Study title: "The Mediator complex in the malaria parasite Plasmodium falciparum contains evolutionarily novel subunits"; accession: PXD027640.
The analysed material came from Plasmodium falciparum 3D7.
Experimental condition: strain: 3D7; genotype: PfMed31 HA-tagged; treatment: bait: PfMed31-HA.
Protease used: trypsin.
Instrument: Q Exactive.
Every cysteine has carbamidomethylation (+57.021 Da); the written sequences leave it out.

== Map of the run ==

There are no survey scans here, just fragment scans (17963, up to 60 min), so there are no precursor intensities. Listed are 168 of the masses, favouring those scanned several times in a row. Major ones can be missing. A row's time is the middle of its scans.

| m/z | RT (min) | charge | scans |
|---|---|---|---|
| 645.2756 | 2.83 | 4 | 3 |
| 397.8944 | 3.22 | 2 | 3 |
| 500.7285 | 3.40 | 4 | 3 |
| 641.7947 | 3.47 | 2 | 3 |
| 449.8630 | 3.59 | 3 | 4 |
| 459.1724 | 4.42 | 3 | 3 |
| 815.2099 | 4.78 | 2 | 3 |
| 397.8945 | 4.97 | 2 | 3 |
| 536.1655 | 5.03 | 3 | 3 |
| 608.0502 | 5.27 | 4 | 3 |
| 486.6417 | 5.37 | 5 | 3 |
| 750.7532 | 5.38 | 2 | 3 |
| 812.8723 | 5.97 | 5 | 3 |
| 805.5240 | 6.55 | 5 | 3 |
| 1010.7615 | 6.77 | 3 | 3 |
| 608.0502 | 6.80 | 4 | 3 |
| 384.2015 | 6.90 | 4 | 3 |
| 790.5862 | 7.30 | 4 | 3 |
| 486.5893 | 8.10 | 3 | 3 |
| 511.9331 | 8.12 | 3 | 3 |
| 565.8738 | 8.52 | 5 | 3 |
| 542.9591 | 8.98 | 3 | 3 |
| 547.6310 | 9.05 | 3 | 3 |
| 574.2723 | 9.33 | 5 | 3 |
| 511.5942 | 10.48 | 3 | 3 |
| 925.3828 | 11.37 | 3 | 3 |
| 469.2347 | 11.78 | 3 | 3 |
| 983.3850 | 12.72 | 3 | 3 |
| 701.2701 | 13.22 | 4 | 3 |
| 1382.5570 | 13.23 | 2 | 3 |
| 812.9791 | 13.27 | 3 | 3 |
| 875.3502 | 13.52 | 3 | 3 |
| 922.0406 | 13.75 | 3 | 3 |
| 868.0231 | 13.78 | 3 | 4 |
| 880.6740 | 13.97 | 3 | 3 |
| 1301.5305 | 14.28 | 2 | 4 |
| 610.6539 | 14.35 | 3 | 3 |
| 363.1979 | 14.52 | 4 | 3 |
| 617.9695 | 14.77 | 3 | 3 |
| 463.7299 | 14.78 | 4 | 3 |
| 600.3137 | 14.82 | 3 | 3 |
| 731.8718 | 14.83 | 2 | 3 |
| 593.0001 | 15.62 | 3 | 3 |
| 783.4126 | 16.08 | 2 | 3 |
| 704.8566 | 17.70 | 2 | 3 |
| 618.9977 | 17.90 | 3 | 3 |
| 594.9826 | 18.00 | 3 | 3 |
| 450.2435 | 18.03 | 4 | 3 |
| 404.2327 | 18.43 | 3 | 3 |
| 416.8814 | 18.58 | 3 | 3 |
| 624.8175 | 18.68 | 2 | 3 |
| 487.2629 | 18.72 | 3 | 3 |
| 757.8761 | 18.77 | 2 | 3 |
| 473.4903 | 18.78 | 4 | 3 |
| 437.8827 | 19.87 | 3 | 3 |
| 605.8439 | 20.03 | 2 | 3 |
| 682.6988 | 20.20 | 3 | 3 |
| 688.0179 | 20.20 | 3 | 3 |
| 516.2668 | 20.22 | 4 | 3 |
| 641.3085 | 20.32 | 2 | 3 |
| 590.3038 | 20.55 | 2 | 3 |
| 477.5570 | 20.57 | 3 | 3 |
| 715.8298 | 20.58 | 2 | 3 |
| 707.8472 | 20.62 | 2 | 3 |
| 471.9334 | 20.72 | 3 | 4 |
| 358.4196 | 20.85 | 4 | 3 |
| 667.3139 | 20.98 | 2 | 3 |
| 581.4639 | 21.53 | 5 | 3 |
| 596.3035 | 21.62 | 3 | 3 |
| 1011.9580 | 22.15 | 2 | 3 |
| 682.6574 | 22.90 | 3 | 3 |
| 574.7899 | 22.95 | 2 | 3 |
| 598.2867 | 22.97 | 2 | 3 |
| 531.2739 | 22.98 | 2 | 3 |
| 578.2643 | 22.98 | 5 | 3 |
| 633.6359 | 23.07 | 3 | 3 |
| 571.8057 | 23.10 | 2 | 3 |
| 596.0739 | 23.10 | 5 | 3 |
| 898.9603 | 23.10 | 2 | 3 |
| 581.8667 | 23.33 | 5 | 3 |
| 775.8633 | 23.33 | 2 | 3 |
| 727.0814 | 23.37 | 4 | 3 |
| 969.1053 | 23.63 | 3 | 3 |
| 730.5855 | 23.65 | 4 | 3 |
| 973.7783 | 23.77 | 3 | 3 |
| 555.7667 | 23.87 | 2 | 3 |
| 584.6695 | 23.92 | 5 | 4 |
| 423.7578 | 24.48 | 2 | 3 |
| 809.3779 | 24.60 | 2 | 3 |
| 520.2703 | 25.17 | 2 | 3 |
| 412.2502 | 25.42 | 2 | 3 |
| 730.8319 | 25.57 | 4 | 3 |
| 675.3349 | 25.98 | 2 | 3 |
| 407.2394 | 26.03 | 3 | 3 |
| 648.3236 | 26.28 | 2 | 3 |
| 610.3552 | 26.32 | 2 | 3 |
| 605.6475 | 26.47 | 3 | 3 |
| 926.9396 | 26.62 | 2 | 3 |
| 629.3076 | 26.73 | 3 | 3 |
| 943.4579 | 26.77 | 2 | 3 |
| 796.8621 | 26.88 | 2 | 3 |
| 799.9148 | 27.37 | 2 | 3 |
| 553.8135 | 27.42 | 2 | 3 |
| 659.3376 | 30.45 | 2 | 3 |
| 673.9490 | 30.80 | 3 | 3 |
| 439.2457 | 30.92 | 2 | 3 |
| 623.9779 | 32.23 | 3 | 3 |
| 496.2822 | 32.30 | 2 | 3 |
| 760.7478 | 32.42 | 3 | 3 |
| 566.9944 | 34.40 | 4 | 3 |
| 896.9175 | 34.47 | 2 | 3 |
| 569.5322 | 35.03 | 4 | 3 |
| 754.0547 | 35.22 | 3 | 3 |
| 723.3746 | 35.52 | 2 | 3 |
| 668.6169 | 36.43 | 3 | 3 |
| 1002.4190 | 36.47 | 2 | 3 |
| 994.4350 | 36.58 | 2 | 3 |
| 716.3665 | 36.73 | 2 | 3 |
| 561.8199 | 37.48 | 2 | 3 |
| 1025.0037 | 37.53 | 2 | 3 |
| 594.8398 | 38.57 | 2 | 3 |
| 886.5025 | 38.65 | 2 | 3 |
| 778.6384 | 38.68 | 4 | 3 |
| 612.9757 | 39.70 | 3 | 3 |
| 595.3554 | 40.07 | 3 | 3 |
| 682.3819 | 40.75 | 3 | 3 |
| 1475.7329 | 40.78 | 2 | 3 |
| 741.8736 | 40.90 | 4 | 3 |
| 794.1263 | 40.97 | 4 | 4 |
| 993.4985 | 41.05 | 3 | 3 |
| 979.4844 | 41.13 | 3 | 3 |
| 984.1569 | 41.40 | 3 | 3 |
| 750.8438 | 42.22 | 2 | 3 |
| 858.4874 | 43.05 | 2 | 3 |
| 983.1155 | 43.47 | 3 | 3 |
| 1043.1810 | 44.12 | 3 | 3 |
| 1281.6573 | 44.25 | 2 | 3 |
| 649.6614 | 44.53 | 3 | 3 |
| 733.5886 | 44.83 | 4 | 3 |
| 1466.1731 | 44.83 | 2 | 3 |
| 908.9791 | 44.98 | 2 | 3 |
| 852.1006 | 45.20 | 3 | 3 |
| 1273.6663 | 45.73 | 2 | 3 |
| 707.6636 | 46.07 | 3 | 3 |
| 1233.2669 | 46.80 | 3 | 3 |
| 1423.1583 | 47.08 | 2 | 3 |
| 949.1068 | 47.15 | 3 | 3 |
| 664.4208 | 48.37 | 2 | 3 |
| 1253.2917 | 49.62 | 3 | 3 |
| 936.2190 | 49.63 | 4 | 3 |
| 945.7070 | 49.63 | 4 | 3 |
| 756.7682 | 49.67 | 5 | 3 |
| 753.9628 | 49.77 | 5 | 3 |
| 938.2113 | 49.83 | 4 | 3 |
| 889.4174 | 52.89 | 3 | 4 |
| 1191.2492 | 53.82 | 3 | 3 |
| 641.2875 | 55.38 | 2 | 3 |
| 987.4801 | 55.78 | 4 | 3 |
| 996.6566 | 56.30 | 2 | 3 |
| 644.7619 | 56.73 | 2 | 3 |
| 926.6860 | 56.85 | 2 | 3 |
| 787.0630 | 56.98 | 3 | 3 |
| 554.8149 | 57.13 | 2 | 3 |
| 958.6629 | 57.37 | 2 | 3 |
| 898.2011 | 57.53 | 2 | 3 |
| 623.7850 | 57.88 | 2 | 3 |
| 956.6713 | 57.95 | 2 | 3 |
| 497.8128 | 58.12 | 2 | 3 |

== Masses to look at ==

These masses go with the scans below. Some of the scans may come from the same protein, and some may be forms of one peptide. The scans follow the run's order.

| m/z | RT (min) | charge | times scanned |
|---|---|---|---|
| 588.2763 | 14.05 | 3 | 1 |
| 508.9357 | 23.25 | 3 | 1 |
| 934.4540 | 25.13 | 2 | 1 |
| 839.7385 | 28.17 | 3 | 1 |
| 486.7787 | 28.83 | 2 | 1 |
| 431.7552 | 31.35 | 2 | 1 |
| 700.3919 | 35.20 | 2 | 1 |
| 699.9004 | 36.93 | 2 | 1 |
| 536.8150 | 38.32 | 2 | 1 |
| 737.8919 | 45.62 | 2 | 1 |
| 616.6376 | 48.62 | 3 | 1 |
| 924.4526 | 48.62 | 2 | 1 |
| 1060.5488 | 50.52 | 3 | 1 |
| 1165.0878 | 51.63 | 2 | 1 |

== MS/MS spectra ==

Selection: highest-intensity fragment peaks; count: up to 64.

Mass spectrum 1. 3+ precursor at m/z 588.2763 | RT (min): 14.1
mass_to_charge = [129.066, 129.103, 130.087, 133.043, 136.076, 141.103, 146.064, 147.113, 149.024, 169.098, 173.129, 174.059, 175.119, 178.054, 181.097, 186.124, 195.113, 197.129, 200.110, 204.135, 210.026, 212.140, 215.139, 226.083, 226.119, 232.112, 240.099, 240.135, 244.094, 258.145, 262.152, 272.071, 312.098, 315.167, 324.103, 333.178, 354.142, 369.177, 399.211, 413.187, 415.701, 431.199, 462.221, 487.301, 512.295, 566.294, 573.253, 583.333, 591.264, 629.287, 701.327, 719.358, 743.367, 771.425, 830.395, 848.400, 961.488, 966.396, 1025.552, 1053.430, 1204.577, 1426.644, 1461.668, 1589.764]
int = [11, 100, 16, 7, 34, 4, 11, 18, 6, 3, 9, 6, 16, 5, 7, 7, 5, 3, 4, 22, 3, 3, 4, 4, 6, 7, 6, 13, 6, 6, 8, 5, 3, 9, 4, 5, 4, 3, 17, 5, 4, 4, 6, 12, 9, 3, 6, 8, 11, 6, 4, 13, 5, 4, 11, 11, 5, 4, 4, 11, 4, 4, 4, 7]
Sequences that fit: {"[Acetyl]-MKEQNELEKEEEGK": "near certain, 99%"}
Source protein: Mediator of RNA polymerase II transcription subunit 17, putative (PF3D7_0520200, Q8I3Q8)
Peak labels: 129.103 is y(1)-H2O; 204.135 is y(2); 147.113 is y(1); 130.087 is y(1)-NH3; 719.358 is y(6); 591.264 is y(5); 830.395 is y(7)-H2O; 848.400 is y(7); 146.064 is a(1); 315.167 is y(3)-H2O; 1589.764 is y(13); 186.124 is y(2)-H2O; 573.253 is y(5)-H2O; 462.221 is y(4); 174.059 is b(1); 961.488 is y(8); 413.187 is b(3)-H2O; 333.178 is y(3); 1461.668 is y(12); 415.701 is y(7)-H2O^2+; 431.199 is b(3); 1204.577 is y(10)

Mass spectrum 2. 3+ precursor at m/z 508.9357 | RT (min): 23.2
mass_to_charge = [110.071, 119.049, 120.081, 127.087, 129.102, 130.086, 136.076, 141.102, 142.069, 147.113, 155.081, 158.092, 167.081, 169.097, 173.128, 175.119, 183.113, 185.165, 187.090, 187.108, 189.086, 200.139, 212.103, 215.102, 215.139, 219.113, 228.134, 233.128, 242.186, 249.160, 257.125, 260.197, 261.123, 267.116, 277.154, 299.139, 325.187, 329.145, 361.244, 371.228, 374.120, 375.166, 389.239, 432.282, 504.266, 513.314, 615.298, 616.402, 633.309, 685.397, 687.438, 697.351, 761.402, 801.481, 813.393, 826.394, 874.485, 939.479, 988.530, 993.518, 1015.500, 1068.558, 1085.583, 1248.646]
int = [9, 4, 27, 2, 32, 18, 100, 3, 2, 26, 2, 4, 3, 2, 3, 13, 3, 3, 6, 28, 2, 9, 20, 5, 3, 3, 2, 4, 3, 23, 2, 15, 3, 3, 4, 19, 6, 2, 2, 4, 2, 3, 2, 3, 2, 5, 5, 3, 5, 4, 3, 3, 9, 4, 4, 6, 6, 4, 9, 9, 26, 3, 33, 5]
Sequences that fit: {"IYYPNIKEDEIK": "near certain, 99%"}
Source protein: Mediator of RNA polymerase II transcription subunit 17, putative (PF3D7_0520200, Q8I3Q8)
Peak labels: 136.076 is immonium Y; 1085.583 is y(9); 129.102 is y(1)-H2O; 147.113 is y(1); 249.160 is a(2); 212.103 is internal PN; 130.086 is y(1)-NH3; 260.197 is y(2); 761.402 is y(6); 988.530 is y(8); 200.139 is internal NI-CO; 325.187 is internal PNI; 874.485 is y(7); 633.309 is y(5); 1248.646 is y(10); 615.298 is y(5)-H2O; 233.128 is internal YP-CO; 277.154 is b(2); 371.228 is y(3)-H2O; 697.351 is y(11)-H2O^2+; 1068.558 is y(9)-NH3; 261.123 is internal YP; 375.166 is internal YPN; 242.186 is y(2)-H2O; 374.120 is internal EDE; 228.134 is internal NI; 389.239 is y(3); 504.266 is y(4)

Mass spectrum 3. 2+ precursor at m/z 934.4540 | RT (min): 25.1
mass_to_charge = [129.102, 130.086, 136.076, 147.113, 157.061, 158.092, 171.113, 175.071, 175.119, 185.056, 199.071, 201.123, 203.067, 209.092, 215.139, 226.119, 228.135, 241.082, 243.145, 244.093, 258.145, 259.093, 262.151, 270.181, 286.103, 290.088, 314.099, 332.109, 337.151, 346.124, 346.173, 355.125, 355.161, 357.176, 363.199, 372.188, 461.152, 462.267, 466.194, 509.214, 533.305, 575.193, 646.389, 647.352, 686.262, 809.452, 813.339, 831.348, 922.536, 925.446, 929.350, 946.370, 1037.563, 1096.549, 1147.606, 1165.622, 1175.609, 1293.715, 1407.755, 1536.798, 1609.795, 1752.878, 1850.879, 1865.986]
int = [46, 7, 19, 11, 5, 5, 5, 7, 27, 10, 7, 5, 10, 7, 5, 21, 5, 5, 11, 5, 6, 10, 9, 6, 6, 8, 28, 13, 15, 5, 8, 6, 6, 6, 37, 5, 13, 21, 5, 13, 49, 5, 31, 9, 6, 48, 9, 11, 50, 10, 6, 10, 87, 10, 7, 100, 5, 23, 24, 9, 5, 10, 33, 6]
Sequences that fit: {"DSEENKQDLYIAVTSR": "near certain, 99%"}
Source protein: Mediator of RNA polymerase II transcription subunit 17, putative (PF3D7_0520200, Q8I3Q8)
Peak labels: 1165.622 is y(10); 1037.563 is y(9); 922.536 is y(8); 533.305 is y(5); 809.452 is y(7); 363.199 is y(3); 646.389 is y(6); 314.099 is b(3)-H2O; 175.119 is y(1); 1407.755 is y(12); 1293.715 is y(11); 462.267 is y(4); 136.076 is immonium Y; 461.152 is b(4); 332.109 is b(3); 243.145 is internal NK; 831.348 is b(7); 259.093 is internal EE; 1752.878 is y(15); 203.067 is b(2); 925.446 is precursor-H2O^2+; 946.370 is b(8); 185.056 is b(2)-H2O; 262.151 is y(2); 813.339 is b(7)-H2O; 1536.798 is y(13); 346.173 is y(3)-NH3; 1147.606 is y(10)-H2O; 175.071 is a(2); 686.262 is b(6)-NH3; 357.176 is internal QDL; 929.350 is b(8)-NH3; 158.092 is y(1)-NH3; 201.123 is internal VT; 241.082 is internal EE-H2O; 575.193 is b(5); 346.124 is internal SEE; 244.093 is internal EN; 171.113 is internal AV; 372.188 is internal ENK

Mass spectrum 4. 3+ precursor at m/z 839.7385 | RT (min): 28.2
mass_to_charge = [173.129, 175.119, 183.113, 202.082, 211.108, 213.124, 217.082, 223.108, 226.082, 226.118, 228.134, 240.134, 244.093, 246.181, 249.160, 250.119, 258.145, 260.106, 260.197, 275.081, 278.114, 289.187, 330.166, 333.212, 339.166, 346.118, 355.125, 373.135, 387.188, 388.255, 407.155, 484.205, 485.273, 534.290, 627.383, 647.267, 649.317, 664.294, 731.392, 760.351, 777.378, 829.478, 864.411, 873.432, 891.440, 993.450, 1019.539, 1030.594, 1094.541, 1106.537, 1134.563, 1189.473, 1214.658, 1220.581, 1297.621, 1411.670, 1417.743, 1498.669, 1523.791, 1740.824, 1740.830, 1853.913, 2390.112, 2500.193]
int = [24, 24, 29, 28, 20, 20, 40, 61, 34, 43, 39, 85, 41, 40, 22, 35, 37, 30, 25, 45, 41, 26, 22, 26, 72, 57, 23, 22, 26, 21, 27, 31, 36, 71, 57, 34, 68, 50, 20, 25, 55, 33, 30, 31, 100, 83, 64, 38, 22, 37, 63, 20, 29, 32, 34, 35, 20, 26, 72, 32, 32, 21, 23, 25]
Sequences that fit: {"KEENYISELNYDKELDNSSVK": "near certain, 99%"}
Source protein: Mediator of RNA polymerase II transcription subunit 17, putative (PF3D7_0520200, Q8I3Q8)
Peak labels: 891.440 is y(8); 240.134 is b(2)-H2O; 993.450 is b(8); 534.290 is y(5); 649.317 is y(6); 1019.539 is y(9); 1134.563 is y(10); 777.378 is b(6); 664.294 is b(5); 278.114 is internal NY; 244.093 is internal EN; 217.082 is internal SE; 246.181 is y(2); 228.134 is internal LN; 1106.537 is b(9); 258.145 is b(2); 250.119 is internal NY-CO; 1411.670 is y(12); 647.267 is b(5)-NH3; 226.082 is internal EN-H2O; 1297.621 is y(11); 1220.581 is b(10); 1740.830 is y(15); 873.432 is y(8)-H2O; 484.205 is b(4)-NH3; 864.411 is b(7); 202.082 is internal NS; 407.155 is internal ENY; 333.212 is y(3); 1498.669 is b(12); 387.188 is b(3); 760.351 is b(6)-NH3; 355.125 is internal EEN-H2O; 373.135 is internal EEN; 330.166 is internal ISE; 1853.913 is y(16)

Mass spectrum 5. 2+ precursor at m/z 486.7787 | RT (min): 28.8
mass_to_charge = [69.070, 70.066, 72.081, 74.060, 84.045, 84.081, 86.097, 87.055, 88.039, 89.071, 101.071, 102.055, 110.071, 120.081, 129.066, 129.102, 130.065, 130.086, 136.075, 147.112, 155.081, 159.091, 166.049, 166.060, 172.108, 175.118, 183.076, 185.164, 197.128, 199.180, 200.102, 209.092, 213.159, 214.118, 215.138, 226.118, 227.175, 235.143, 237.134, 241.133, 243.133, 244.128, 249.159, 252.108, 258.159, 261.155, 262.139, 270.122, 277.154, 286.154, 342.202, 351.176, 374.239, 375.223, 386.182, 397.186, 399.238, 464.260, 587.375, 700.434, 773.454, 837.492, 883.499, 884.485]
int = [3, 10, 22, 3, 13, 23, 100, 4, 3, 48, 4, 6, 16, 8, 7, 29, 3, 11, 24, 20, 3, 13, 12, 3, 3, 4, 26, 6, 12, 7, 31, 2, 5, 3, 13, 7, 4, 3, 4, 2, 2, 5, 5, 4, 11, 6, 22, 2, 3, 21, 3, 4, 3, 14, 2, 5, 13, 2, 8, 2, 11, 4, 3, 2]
Sequences that fit: {"AQWVLIDK": "near certain, 98%"}
Source protein: Mediator of RNA polymerase II transcription subunit 17, putative (PF3D7_0520200, Q8I3Q8)
Peak labels: 86.097 is immonium L/I; 200.102 is b(2); 129.102 is y(1)-H2O; 183.076 is b(2)-NH3; 84.081 is immonium K-NH3; 262.139 is y(2); 72.081 is immonium V; 286.154 is internal WV; 147.112 is y(1); 375.223 is y(3); 399.238 is internal WVL; 84.045 is immonium Q-NH3; 159.091 is immonium W; 258.159 is internal WV-CO; 130.086 is y(1)-NH3; 773.454 is y(6); 587.375 is y(5); 199.180 is internal LI-CO; 185.164 is internal VL-CO; 213.159 is internal VL; 244.128 is y(2)-H2O; 101.071 is immonium Q; 227.175 is internal LI; 172.108 is a(2); 883.499 is y(7)-H2O; 342.202 is internal LID; 88.039 is immonium D; 386.182 is b(3); 884.485 is y(7)-NH3

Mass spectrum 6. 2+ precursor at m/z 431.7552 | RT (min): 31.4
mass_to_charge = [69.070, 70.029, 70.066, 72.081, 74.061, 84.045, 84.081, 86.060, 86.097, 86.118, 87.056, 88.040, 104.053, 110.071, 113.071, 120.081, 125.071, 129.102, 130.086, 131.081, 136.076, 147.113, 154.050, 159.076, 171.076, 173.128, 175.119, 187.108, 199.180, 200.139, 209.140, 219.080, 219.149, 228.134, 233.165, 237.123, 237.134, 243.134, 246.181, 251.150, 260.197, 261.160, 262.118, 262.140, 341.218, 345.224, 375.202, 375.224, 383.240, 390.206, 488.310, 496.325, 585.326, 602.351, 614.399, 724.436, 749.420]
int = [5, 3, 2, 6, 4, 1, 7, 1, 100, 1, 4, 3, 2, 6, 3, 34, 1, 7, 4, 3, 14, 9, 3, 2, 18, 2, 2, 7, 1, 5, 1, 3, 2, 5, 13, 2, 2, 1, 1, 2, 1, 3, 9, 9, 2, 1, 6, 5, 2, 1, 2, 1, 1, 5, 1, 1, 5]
Sequences that fit: {"IFNLLDK": "near certain, 99%"}
Source protein: Mediator of RNA polymerase II transcription subunit 17, putative (PF3D7_0520200, Q8I3Q8)
Peak labels: 86.097 is immonium L/I; 120.081 is immonium F; 233.165 is a(2); 262.140 is y(2); 262.118 is internal FN; 147.113 is y(1); 129.102 is y(1)-H2O; 84.081 is immonium K-NH3; 375.202 is b(3); 228.134 is internal NL; 200.139 is internal NL-CO; 375.224 is y(3); 602.351 is y(5); 749.420 is y(6); 130.086 is y(1)-NH3; 87.056 is immonium N; 261.160 is b(2); 88.040 is immonium D; 488.310 is y(4); 341.218 is internal NLL; 585.326 is y(5)-NH3

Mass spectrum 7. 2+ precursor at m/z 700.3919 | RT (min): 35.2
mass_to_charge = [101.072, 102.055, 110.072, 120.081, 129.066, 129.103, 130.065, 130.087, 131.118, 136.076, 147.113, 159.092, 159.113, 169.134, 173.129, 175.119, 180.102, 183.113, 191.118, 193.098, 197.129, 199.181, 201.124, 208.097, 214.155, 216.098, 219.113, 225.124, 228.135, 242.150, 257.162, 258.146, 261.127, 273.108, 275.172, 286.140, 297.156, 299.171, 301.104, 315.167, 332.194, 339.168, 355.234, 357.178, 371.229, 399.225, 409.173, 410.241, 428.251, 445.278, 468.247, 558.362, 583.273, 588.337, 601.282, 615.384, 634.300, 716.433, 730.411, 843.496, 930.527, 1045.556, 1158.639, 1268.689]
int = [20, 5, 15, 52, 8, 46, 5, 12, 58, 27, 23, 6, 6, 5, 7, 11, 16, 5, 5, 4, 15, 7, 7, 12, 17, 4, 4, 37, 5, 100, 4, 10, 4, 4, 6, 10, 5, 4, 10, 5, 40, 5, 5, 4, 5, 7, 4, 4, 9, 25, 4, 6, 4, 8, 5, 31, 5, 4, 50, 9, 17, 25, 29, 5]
Sequences that fit: {"IQIDSIN[Deamidated]GIIGQK": "near certain, 99%"}
Source protein: Mediator of RNA polymerase II transcription subunit 17, putative (PF3D7_0520200, Q8I3Q8)
Peak labels: 242.150 is b(2); 730.411 is y(7); 129.103 is y(1)-H2O; 332.194 is y(3); 225.124 is b(2)-NH3; 615.384 is y(6); 1158.639 is y(11); 445.278 is y(4); 1045.556 is y(10); 147.113 is y(1); 101.072 is immonium Q; 214.155 is a(2); 930.527 is y(9); 130.087 is y(1)-NH3; 258.146 is y(2)-NH3; 286.140 is internal IN[Deamidated]G; 428.251 is y(4)-NH3; 843.496 is y(8); 173.129 is internal SI-CO; 201.124 is internal SI; 399.225 is internal IN[Deamidated]GI; 275.172 is y(2); 558.362 is y(5); 1268.689 is y(12)-H2O; 183.113 is internal SI-H2O; 315.167 is y(3)-NH3; 355.234 is b(3); 299.171 is internal IGQ; 257.162 is y(2)-H2O; 357.178 is internal QID

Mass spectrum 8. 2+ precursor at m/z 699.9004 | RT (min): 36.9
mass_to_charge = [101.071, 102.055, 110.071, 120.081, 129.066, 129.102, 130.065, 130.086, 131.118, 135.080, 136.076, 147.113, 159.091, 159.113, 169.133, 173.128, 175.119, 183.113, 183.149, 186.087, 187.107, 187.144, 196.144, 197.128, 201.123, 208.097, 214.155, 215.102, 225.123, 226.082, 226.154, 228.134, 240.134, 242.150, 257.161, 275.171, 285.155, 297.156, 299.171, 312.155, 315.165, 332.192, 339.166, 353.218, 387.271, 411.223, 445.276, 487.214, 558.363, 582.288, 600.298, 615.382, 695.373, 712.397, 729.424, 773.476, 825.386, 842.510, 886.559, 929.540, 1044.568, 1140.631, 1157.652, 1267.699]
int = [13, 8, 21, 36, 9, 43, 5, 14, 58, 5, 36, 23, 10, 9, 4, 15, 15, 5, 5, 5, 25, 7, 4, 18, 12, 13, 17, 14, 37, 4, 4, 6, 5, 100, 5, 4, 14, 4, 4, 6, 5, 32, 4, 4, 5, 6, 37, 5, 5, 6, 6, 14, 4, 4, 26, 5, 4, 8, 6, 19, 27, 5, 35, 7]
Relative to scan 7, the neutral mass is about 0.98 Da lighter. Shared peaks include scan 7's b(2), y(1), y(2), y(3), y(4), y(5) and y(6). Moved by the same mass: that scan's y(7) to 729.424, y(8) to 842.510, y(9) to 929.540, y(10) to 1044.568, y(11) to 1157.652.
Sequences that fit: {"IQIDSINGIIGQK": "near certain, 99%"}
Source protein: Mediator of RNA polymerase II transcription subunit 17, putative (PF3D7_0520200, Q8I3Q8)
Peak labels: 242.150 is b(2); 129.102 is y(1)-H2O; 225.123 is b(2)-NH3; 445.276 is y(4); 1157.652 is y(11); 332.192 is y(3); 1044.568 is y(10); 729.424 is y(7); 147.113 is y(1); 929.540 is y(9); 214.155 is a(2); 173.128 is internal SI-CO; 615.382 is y(6); 285.155 is internal ING; 130.086 is y(1)-NH3; 101.071 is immonium Q; 201.123 is internal SI; 842.510 is y(8); 1267.699 is y(12)-H2O; 228.134 is internal IN; 315.165 is y(3)-NH3; 257.161 is y(2)-H2O; 186.087 is internal GQ; 183.113 is internal SI-H2O; 1140.631 is y(11)-NH3; 558.363 is y(5); 299.171 is internal IGQ; 275.171 is y(2); 712.397 is y(7)-NH3

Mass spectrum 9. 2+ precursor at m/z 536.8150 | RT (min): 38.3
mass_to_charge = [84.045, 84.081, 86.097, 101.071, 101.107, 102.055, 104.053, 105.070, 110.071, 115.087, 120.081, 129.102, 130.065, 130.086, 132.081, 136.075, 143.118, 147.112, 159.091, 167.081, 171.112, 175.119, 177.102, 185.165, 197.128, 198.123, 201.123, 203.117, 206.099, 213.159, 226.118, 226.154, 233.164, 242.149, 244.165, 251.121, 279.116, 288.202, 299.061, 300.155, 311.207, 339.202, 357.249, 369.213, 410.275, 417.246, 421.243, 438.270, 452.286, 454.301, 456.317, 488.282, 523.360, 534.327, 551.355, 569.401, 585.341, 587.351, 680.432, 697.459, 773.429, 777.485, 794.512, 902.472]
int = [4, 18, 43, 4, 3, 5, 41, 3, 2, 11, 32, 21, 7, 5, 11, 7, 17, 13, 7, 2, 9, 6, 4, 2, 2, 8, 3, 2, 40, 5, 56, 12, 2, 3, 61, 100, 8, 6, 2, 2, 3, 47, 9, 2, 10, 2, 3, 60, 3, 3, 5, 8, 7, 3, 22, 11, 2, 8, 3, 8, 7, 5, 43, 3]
Sequences that fit: {"MFPQIVIPK": "near certain, 99%"}
Source protein: Mediator of RNA polymerase II transcription subunit 17, putative (PF3D7_0520200, Q8I3Q8)
Peak labels: 251.121 is a(2); 244.165 is y(2); 438.270 is internal PQIV; 226.118 is internal PQ; 339.202 is internal PQI; 86.097 is immonium L/I; 794.512 is y(7); 104.053 is immonium M; 120.081 is immonium F; 551.355 is internal PQIVI; 129.102 is y(1)-H2O; 84.081 is immonium K-NH3; 147.112 is y(1); 226.154 is y(2)-H2O; 569.401 is y(5); 357.249 is y(3); 697.459 is y(6); 279.116 is b(2); 198.123 is internal PQ-CO; 130.086 is y(1)-NH3; 777.485 is y(7)-NH3; 456.317 is y(4); 213.159 is internal IV; 101.071 is immonium Q; 84.045 is immonium Q-NH3; 242.149 is internal QI; 454.301 is internal QIVI; 101.107 is immonium K; 680.432 is y(6)-NH3; 185.165 is internal IV-CO
Probable second peptide in the scan: GLEWVAEIR, 2+, precursor 536.79. Ions: 171.112 is b(2); 175.119 is y(1); 288.202 is y(2); 300.155 is b(3); 417.246 is y(3); 488.282 is y(4); 587.351 is y(5); 773.429 is y(6); 902.472 is y(7)

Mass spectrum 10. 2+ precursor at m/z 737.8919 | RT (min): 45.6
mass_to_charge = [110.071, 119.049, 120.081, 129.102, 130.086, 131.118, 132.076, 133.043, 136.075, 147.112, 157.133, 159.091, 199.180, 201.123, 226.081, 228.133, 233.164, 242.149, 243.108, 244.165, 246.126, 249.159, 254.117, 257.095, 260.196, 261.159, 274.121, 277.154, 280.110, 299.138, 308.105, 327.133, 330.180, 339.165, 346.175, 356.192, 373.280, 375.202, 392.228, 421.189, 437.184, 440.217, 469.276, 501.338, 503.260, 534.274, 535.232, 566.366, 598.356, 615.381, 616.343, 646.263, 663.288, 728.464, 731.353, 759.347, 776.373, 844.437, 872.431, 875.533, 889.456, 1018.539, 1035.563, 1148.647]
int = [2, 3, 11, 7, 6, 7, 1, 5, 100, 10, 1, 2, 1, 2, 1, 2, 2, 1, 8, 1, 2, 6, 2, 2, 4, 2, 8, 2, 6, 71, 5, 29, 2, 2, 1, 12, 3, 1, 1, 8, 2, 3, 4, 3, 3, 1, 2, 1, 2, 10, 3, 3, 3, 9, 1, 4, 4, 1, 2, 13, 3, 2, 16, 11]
Sequences that fit: {"YYLCFINQLIK": "near certain, 99%"}
Source protein: Mediator of RNA polymerase II transcription subunit 17, putative (PF3D7_0520200, Q8I3Q8)
Peak labels: 136.075 is immonium Y; 299.138 is a(2); 327.133 is b(2); 1035.563 is y(8); 875.533 is y(7); 356.192 is internal INQ; 120.081 is immonium F; 1148.647 is y(9); 147.112 is y(1); 615.381 is y(5); 728.464 is y(6); 243.108 is internal NQ; 274.121 is internal LC; 421.189 is internal LCF; 129.102 is y(1)-H2O; 249.159 is internal YL-CO; 280.110 is internal CF-CO; 130.086 is y(1)-NH3; 308.105 is internal CF; 133.043 is immonium C(cam); 260.196 is y(2); 469.276 is internal INQL; 503.260 is internal FINQ; 373.280 is y(3); 440.217 is b(3); 501.338 is y(4); 246.126 is internal LC-CO; 233.164 is internal FI-CO; 598.356 is y(5)-NH3; 1018.539 is y(8)-NH3; 277.154 is internal YL; 535.232 is internal CFIN; 228.133 is internal IN; 437.184 is internal YLC; 261.159 is internal FI; 375.202 is internal FIN; 242.149 is internal QL; 534.274 is internal LCFI

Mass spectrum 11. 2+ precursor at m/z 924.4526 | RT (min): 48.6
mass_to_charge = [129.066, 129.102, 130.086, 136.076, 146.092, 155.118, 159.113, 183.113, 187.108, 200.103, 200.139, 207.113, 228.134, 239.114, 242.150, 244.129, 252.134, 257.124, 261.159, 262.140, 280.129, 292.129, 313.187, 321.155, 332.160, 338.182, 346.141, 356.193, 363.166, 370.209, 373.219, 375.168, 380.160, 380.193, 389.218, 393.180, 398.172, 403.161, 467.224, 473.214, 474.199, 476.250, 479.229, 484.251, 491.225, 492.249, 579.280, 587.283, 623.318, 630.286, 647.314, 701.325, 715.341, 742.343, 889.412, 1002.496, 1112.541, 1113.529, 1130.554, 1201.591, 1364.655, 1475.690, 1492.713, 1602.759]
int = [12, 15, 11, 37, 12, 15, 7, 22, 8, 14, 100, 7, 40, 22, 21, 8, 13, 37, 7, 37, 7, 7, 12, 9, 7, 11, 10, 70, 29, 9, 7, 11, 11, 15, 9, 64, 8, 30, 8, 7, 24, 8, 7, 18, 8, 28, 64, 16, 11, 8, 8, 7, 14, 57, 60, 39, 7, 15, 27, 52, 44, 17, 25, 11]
Sequences that fit: {"NLQQYAQLFYSVMDK": "near certain, 99%"}
Source protein: Mediator of RNA polymerase II transcription subunit 17, putative (PF3D7_0520200, Q8I3Q8)
Peak labels: 200.139 is a(2); 356.193 is b(3); 579.280 is y(5); 393.180 is y(3); 889.412 is y(7); 742.343 is y(6); 1201.591 is y(10); 1364.655 is y(11); 228.134 is b(2); 1002.496 is y(8); 262.140 is y(2); 136.076 is immonium Y; 257.124 is internal QQ; 363.166 is internal QYA; 492.249 is y(4); 1130.554 is y(9); 1492.713 is y(12); 242.150 is internal LQ; 484.251 is b(4); 1475.690 is y(12)-NH3; 129.102 is y(1)-H2O; 1113.529 is y(9)-NH3; 200.103 is internal AQ; 313.187 is internal AQL; 1602.759 is y(13)-H2O; 130.086 is y(1)-NH3; 375.168 is y(3)-H2O; 338.182 is b(3)-H2O; 380.160 is internal FYS-H2O; 346.141 is internal VMD; 389.218 is internal QLF; 370.209 is internal LQQ; 467.224 is b(4)-NH3; 476.250 is internal YAQL; 244.129 is y(2)-H2O; 398.172 is internal FYS; 491.225 is internal QQYA; 187.108 is internal SV; 630.286 is b(5)-NH3; 647.314 is b(5); 261.159 is internal LF; 292.129 is internal QY; 1112.541 is y(9)-H2O; 701.325 is b(6)-NH3; 159.113 is internal SV-CO

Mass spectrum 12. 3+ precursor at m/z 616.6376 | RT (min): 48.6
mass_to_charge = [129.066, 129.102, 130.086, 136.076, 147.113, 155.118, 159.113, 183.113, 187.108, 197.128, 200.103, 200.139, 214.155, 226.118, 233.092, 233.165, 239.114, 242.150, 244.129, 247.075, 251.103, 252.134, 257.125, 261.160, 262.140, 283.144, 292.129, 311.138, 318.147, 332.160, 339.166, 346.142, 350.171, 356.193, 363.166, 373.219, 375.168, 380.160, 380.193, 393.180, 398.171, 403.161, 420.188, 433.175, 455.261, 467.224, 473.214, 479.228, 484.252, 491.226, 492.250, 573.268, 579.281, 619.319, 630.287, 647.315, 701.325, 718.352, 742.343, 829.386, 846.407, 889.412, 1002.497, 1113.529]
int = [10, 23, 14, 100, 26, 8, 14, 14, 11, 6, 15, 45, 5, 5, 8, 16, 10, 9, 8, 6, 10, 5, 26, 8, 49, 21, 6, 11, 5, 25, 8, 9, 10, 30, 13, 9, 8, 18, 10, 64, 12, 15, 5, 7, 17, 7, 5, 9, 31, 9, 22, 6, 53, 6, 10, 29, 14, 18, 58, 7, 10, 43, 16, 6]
The same neutral mass as scan 11, in a different charge state and at about the same time. Shared peaks include scan 11's b(5), y(2), y(3), y(4), y(5), y(6), y(7) and y(8).
Sequences that fit: {"NLQQYAQLFYSVMDK": "near certain, 99%"}
Source protein: Mediator of RNA polymerase II transcription subunit 17, putative (PF3D7_0520200, Q8I3Q8)
Peak labels: 136.076 is immonium Y; 393.180 is y(3); 742.343 is y(6); 579.281 is y(5); 262.140 is y(2); 200.139 is a(2); 889.412 is y(7); 484.252 is b(4); 356.193 is b(3); 647.315 is b(5); 257.125 is internal QQ; 147.113 is y(1); 332.160 is internal YSV-H2O; 129.102 is y(1)-H2O; 492.250 is y(4); 283.144 is internal FY-CO; 380.160 is internal FYS-H2O; 718.352 is b(6); 1002.497 is y(8); 233.165 is internal LF-CO; 200.103 is internal AQ; 130.086 is y(1)-NH3; 159.113 is internal SV-CO; 701.325 is b(6)-NH3; 363.166 is y(6)-NH3^2+; 398.171 is internal FYS; 187.108 is internal SV; 311.138 is internal FY; 846.407 is b(7); 251.103 is internal YS; 630.287 is b(5)-NH3; 350.171 is internal YSV; 346.142 is internal VMD; 242.150 is internal LQ; 491.226 is internal QQYA; 233.092 is internal YS-H2O; 375.168 is y(3)-H2O; 339.166 is b(3)-NH3; 261.160 is internal LF; 244.129 is y(2)-H2O; 829.386 is b(7)-NH3; 433.175 is internal SVMD; 467.224 is b(4)-NH3; 619.319 is a(5); 1113.529 is y(9)-NH3; 247.075 is internal MD; 292.129 is internal QY; 318.147 is internal SVM; 420.188 is internal QQY; 214.155 is internal LQ-CO

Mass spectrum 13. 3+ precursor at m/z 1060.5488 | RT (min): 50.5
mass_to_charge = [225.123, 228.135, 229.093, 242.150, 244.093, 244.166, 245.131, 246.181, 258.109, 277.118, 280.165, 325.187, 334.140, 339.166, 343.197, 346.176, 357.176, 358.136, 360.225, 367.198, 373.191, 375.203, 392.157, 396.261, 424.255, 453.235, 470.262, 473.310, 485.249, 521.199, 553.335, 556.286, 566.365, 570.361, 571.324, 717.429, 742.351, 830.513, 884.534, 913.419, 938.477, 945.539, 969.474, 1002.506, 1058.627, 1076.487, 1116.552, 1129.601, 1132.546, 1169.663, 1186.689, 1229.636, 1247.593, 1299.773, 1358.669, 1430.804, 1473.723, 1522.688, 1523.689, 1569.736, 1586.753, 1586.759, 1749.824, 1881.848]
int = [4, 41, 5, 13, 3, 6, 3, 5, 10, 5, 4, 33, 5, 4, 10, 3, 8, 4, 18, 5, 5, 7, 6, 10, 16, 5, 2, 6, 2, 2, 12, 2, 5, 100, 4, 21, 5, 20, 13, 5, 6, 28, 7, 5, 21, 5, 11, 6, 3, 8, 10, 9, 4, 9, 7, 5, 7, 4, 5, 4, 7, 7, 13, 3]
Sequences that fit: {"VQFEGIASHFIENNYMLQLDLFPLNVK": "near certain, 99%"}
Source protein: Mediator of RNA polymerase II transcription subunit 17, putative (PF3D7_0520200, Q8I3Q8)
Peak labels: 570.361 is y(5); 228.135 is b(2); 325.187 is internal PLN; 945.539 is y(8); 717.429 is y(6); 1058.627 is y(9); 830.513 is y(7); 360.225 is y(3); 424.255 is internal PLNV; 242.150 is internal LQ; 1749.824 is b(15); 553.335 is y(5)-NH3; 1116.552 is b(10); 343.197 is y(3)-NH3; 1186.689 is y(10); 1229.636 is b(11); 1299.773 is y(11); 1169.663 is y(10)-NH3; 357.176 is internal IEN; 969.474 is b(9); 1358.669 is b(12); 1586.759 is b(14); 375.203 is b(3); 473.310 is y(4); 392.157 is internal NNY; 1430.804 is y(12); 373.191 is internal MLQ; 229.093 is internal NN; 277.118 is internal FE; 246.181 is y(2); 334.140 is internal FEG; 1569.736 is b(14)-NH3; 339.166 is internal IEN-H2O; 358.136 is internal ENN; 245.131 is internal ML; 244.093 is internal EN; 485.249 is b(9)^2+; 470.262 is internal LQLD; 521.199 is internal ENNY

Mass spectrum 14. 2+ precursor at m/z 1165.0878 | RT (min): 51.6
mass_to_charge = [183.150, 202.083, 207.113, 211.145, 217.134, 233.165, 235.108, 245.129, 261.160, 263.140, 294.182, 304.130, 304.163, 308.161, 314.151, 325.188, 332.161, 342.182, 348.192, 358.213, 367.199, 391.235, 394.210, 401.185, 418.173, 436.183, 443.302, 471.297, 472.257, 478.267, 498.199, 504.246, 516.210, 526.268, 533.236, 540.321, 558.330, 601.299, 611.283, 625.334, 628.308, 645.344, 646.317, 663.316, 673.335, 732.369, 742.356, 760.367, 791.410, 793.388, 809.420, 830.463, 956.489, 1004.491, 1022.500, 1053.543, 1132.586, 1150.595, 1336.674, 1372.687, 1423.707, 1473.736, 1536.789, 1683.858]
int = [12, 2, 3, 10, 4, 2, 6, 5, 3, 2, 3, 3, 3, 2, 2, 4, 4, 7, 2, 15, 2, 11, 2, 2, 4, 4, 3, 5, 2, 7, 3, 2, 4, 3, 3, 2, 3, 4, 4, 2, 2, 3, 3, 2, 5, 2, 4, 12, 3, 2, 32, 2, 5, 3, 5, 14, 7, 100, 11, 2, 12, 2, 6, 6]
Sequences that fit: {"FSSNPIFLSWPPFPSFSPFK": "near certain, 99%"}
Source protein: Mediator of RNA polymerase II transcription subunit 17, putative (PF3D7_0520200, Q8I3Q8)
Peak labels: 1150.595 is y(10); 809.420 is y(7); 358.213 is internal PIF; 1053.543 is y(9); 1423.707 is y(12); 183.150 is internal PI-CO; 391.235 is y(3); 1336.674 is y(11); 211.145 is internal PI; 478.267 is y(4); 1132.586 is y(10)-H2O; 342.182 is internal PPF; 1536.789 is y(13); 1683.858 is y(14); 235.108 is b(2); 471.297 is internal PIFL; 956.489 is y(8); 245.129 is internal PF; 673.335 is internal PPFPSF; 217.134 is internal PF-CO; 516.210 is b(5)-NH3; 325.188 is internal NPI; 436.183 is b(4); 332.161 is internal FPS; 418.173 is b(4)-H2O; 533.236 is b(5); 646.317 is b(6); 261.160 is internal IF; 207.113 is a(2); 304.130 is b(3)-H2O; 558.330 is internal PIFLS; 294.182 is y(2); 526.268 is internal PPFPS; 791.410 is y(7)-H2O; 793.388 is b(7); 628.308 is b(6)-H2O; 472.257 is internal NPIF; 625.334 is y(5); 202.083 is internal SN; 233.165 is internal IF-CO; 663.316 is internal PFPSFS; 314.151 is internal FPS-H2O; 348.192 is internal FLS

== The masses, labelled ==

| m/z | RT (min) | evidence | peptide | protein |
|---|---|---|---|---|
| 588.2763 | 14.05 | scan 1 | [Acetyl]-MKEQNELEKEEEGK | Mediator of RNA polymerase II transcription subunit 17, putative (Q8I3Q8) |
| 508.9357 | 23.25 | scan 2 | IYYPNIKEDEIK | Mediator of RNA polymerase II transcription subunit 17, putative (Q8I3Q8) |
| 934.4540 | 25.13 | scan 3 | DSEENKQDLYIAVTSR | Mediator of RNA polymerase II transcription subunit 17, putative (Q8I3Q8) |
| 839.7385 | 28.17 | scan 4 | KEENYISELNYDKELDNSSVK | Mediator of RNA polymerase II transcription subunit 17, putative (Q8I3Q8) |
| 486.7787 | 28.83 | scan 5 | AQWVLIDK | Mediator of RNA polymerase II transcription subunit 17, putative (Q8I3Q8) |
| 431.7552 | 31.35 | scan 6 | IFNLLDK | Mediator of RNA polymerase II transcription subunit 17, putative (Q8I3Q8) |
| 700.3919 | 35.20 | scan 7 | IQIDSIN[Deamidated]GIIGQK | Mediator of RNA polymerase II transcription subunit 17, putative (Q8I3Q8) |
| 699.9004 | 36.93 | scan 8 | IQIDSINGIIGQK | Mediator of RNA polymerase II transcription subunit 17, putative (Q8I3Q8) |
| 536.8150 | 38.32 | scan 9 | MFPQIVIPK | Mediator of RNA polymerase II transcription subunit 17, putative (Q8I3Q8) |
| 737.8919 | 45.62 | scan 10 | YYLCFINQLIK | Mediator of RNA polymerase II transcription subunit 17, putative (Q8I3Q8) |
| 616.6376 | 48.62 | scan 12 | NLQQYAQLFYSVMDK | Mediator of RNA polymerase II transcription subunit 17, putative (Q8I3Q8) |
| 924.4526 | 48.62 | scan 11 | NLQQYAQLFYSVMDK | Mediator of RNA polymerase II transcription subunit 17, putative (Q8I3Q8) |
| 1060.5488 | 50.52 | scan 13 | VQFEGIASHFIENNYMLQLDLFPLNVK | Mediator of RNA polymerase II transcription subunit 17, putative (Q8I3Q8) |
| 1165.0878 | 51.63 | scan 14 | FSSNPIFLSWPPFPSFSPFK | Mediator of RNA polymerase II transcription subunit 17, putative (Q8I3Q8) |

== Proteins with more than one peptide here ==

- Scans 1, 2, 3, 4, 5, 6, 7, 8, 9, 10, 11, 12, 13 and 14: 12 peptides of Mediator of RNA polymerase II transcription subunit 17, putative (PF3D7_0520200, Q8I3Q8). These scans cover residues 1-14, 60-74, 138-153, 169-192, 233-252, 281-301, 355-373, 379-405, 427-435 and 452-459 of its 697 residues.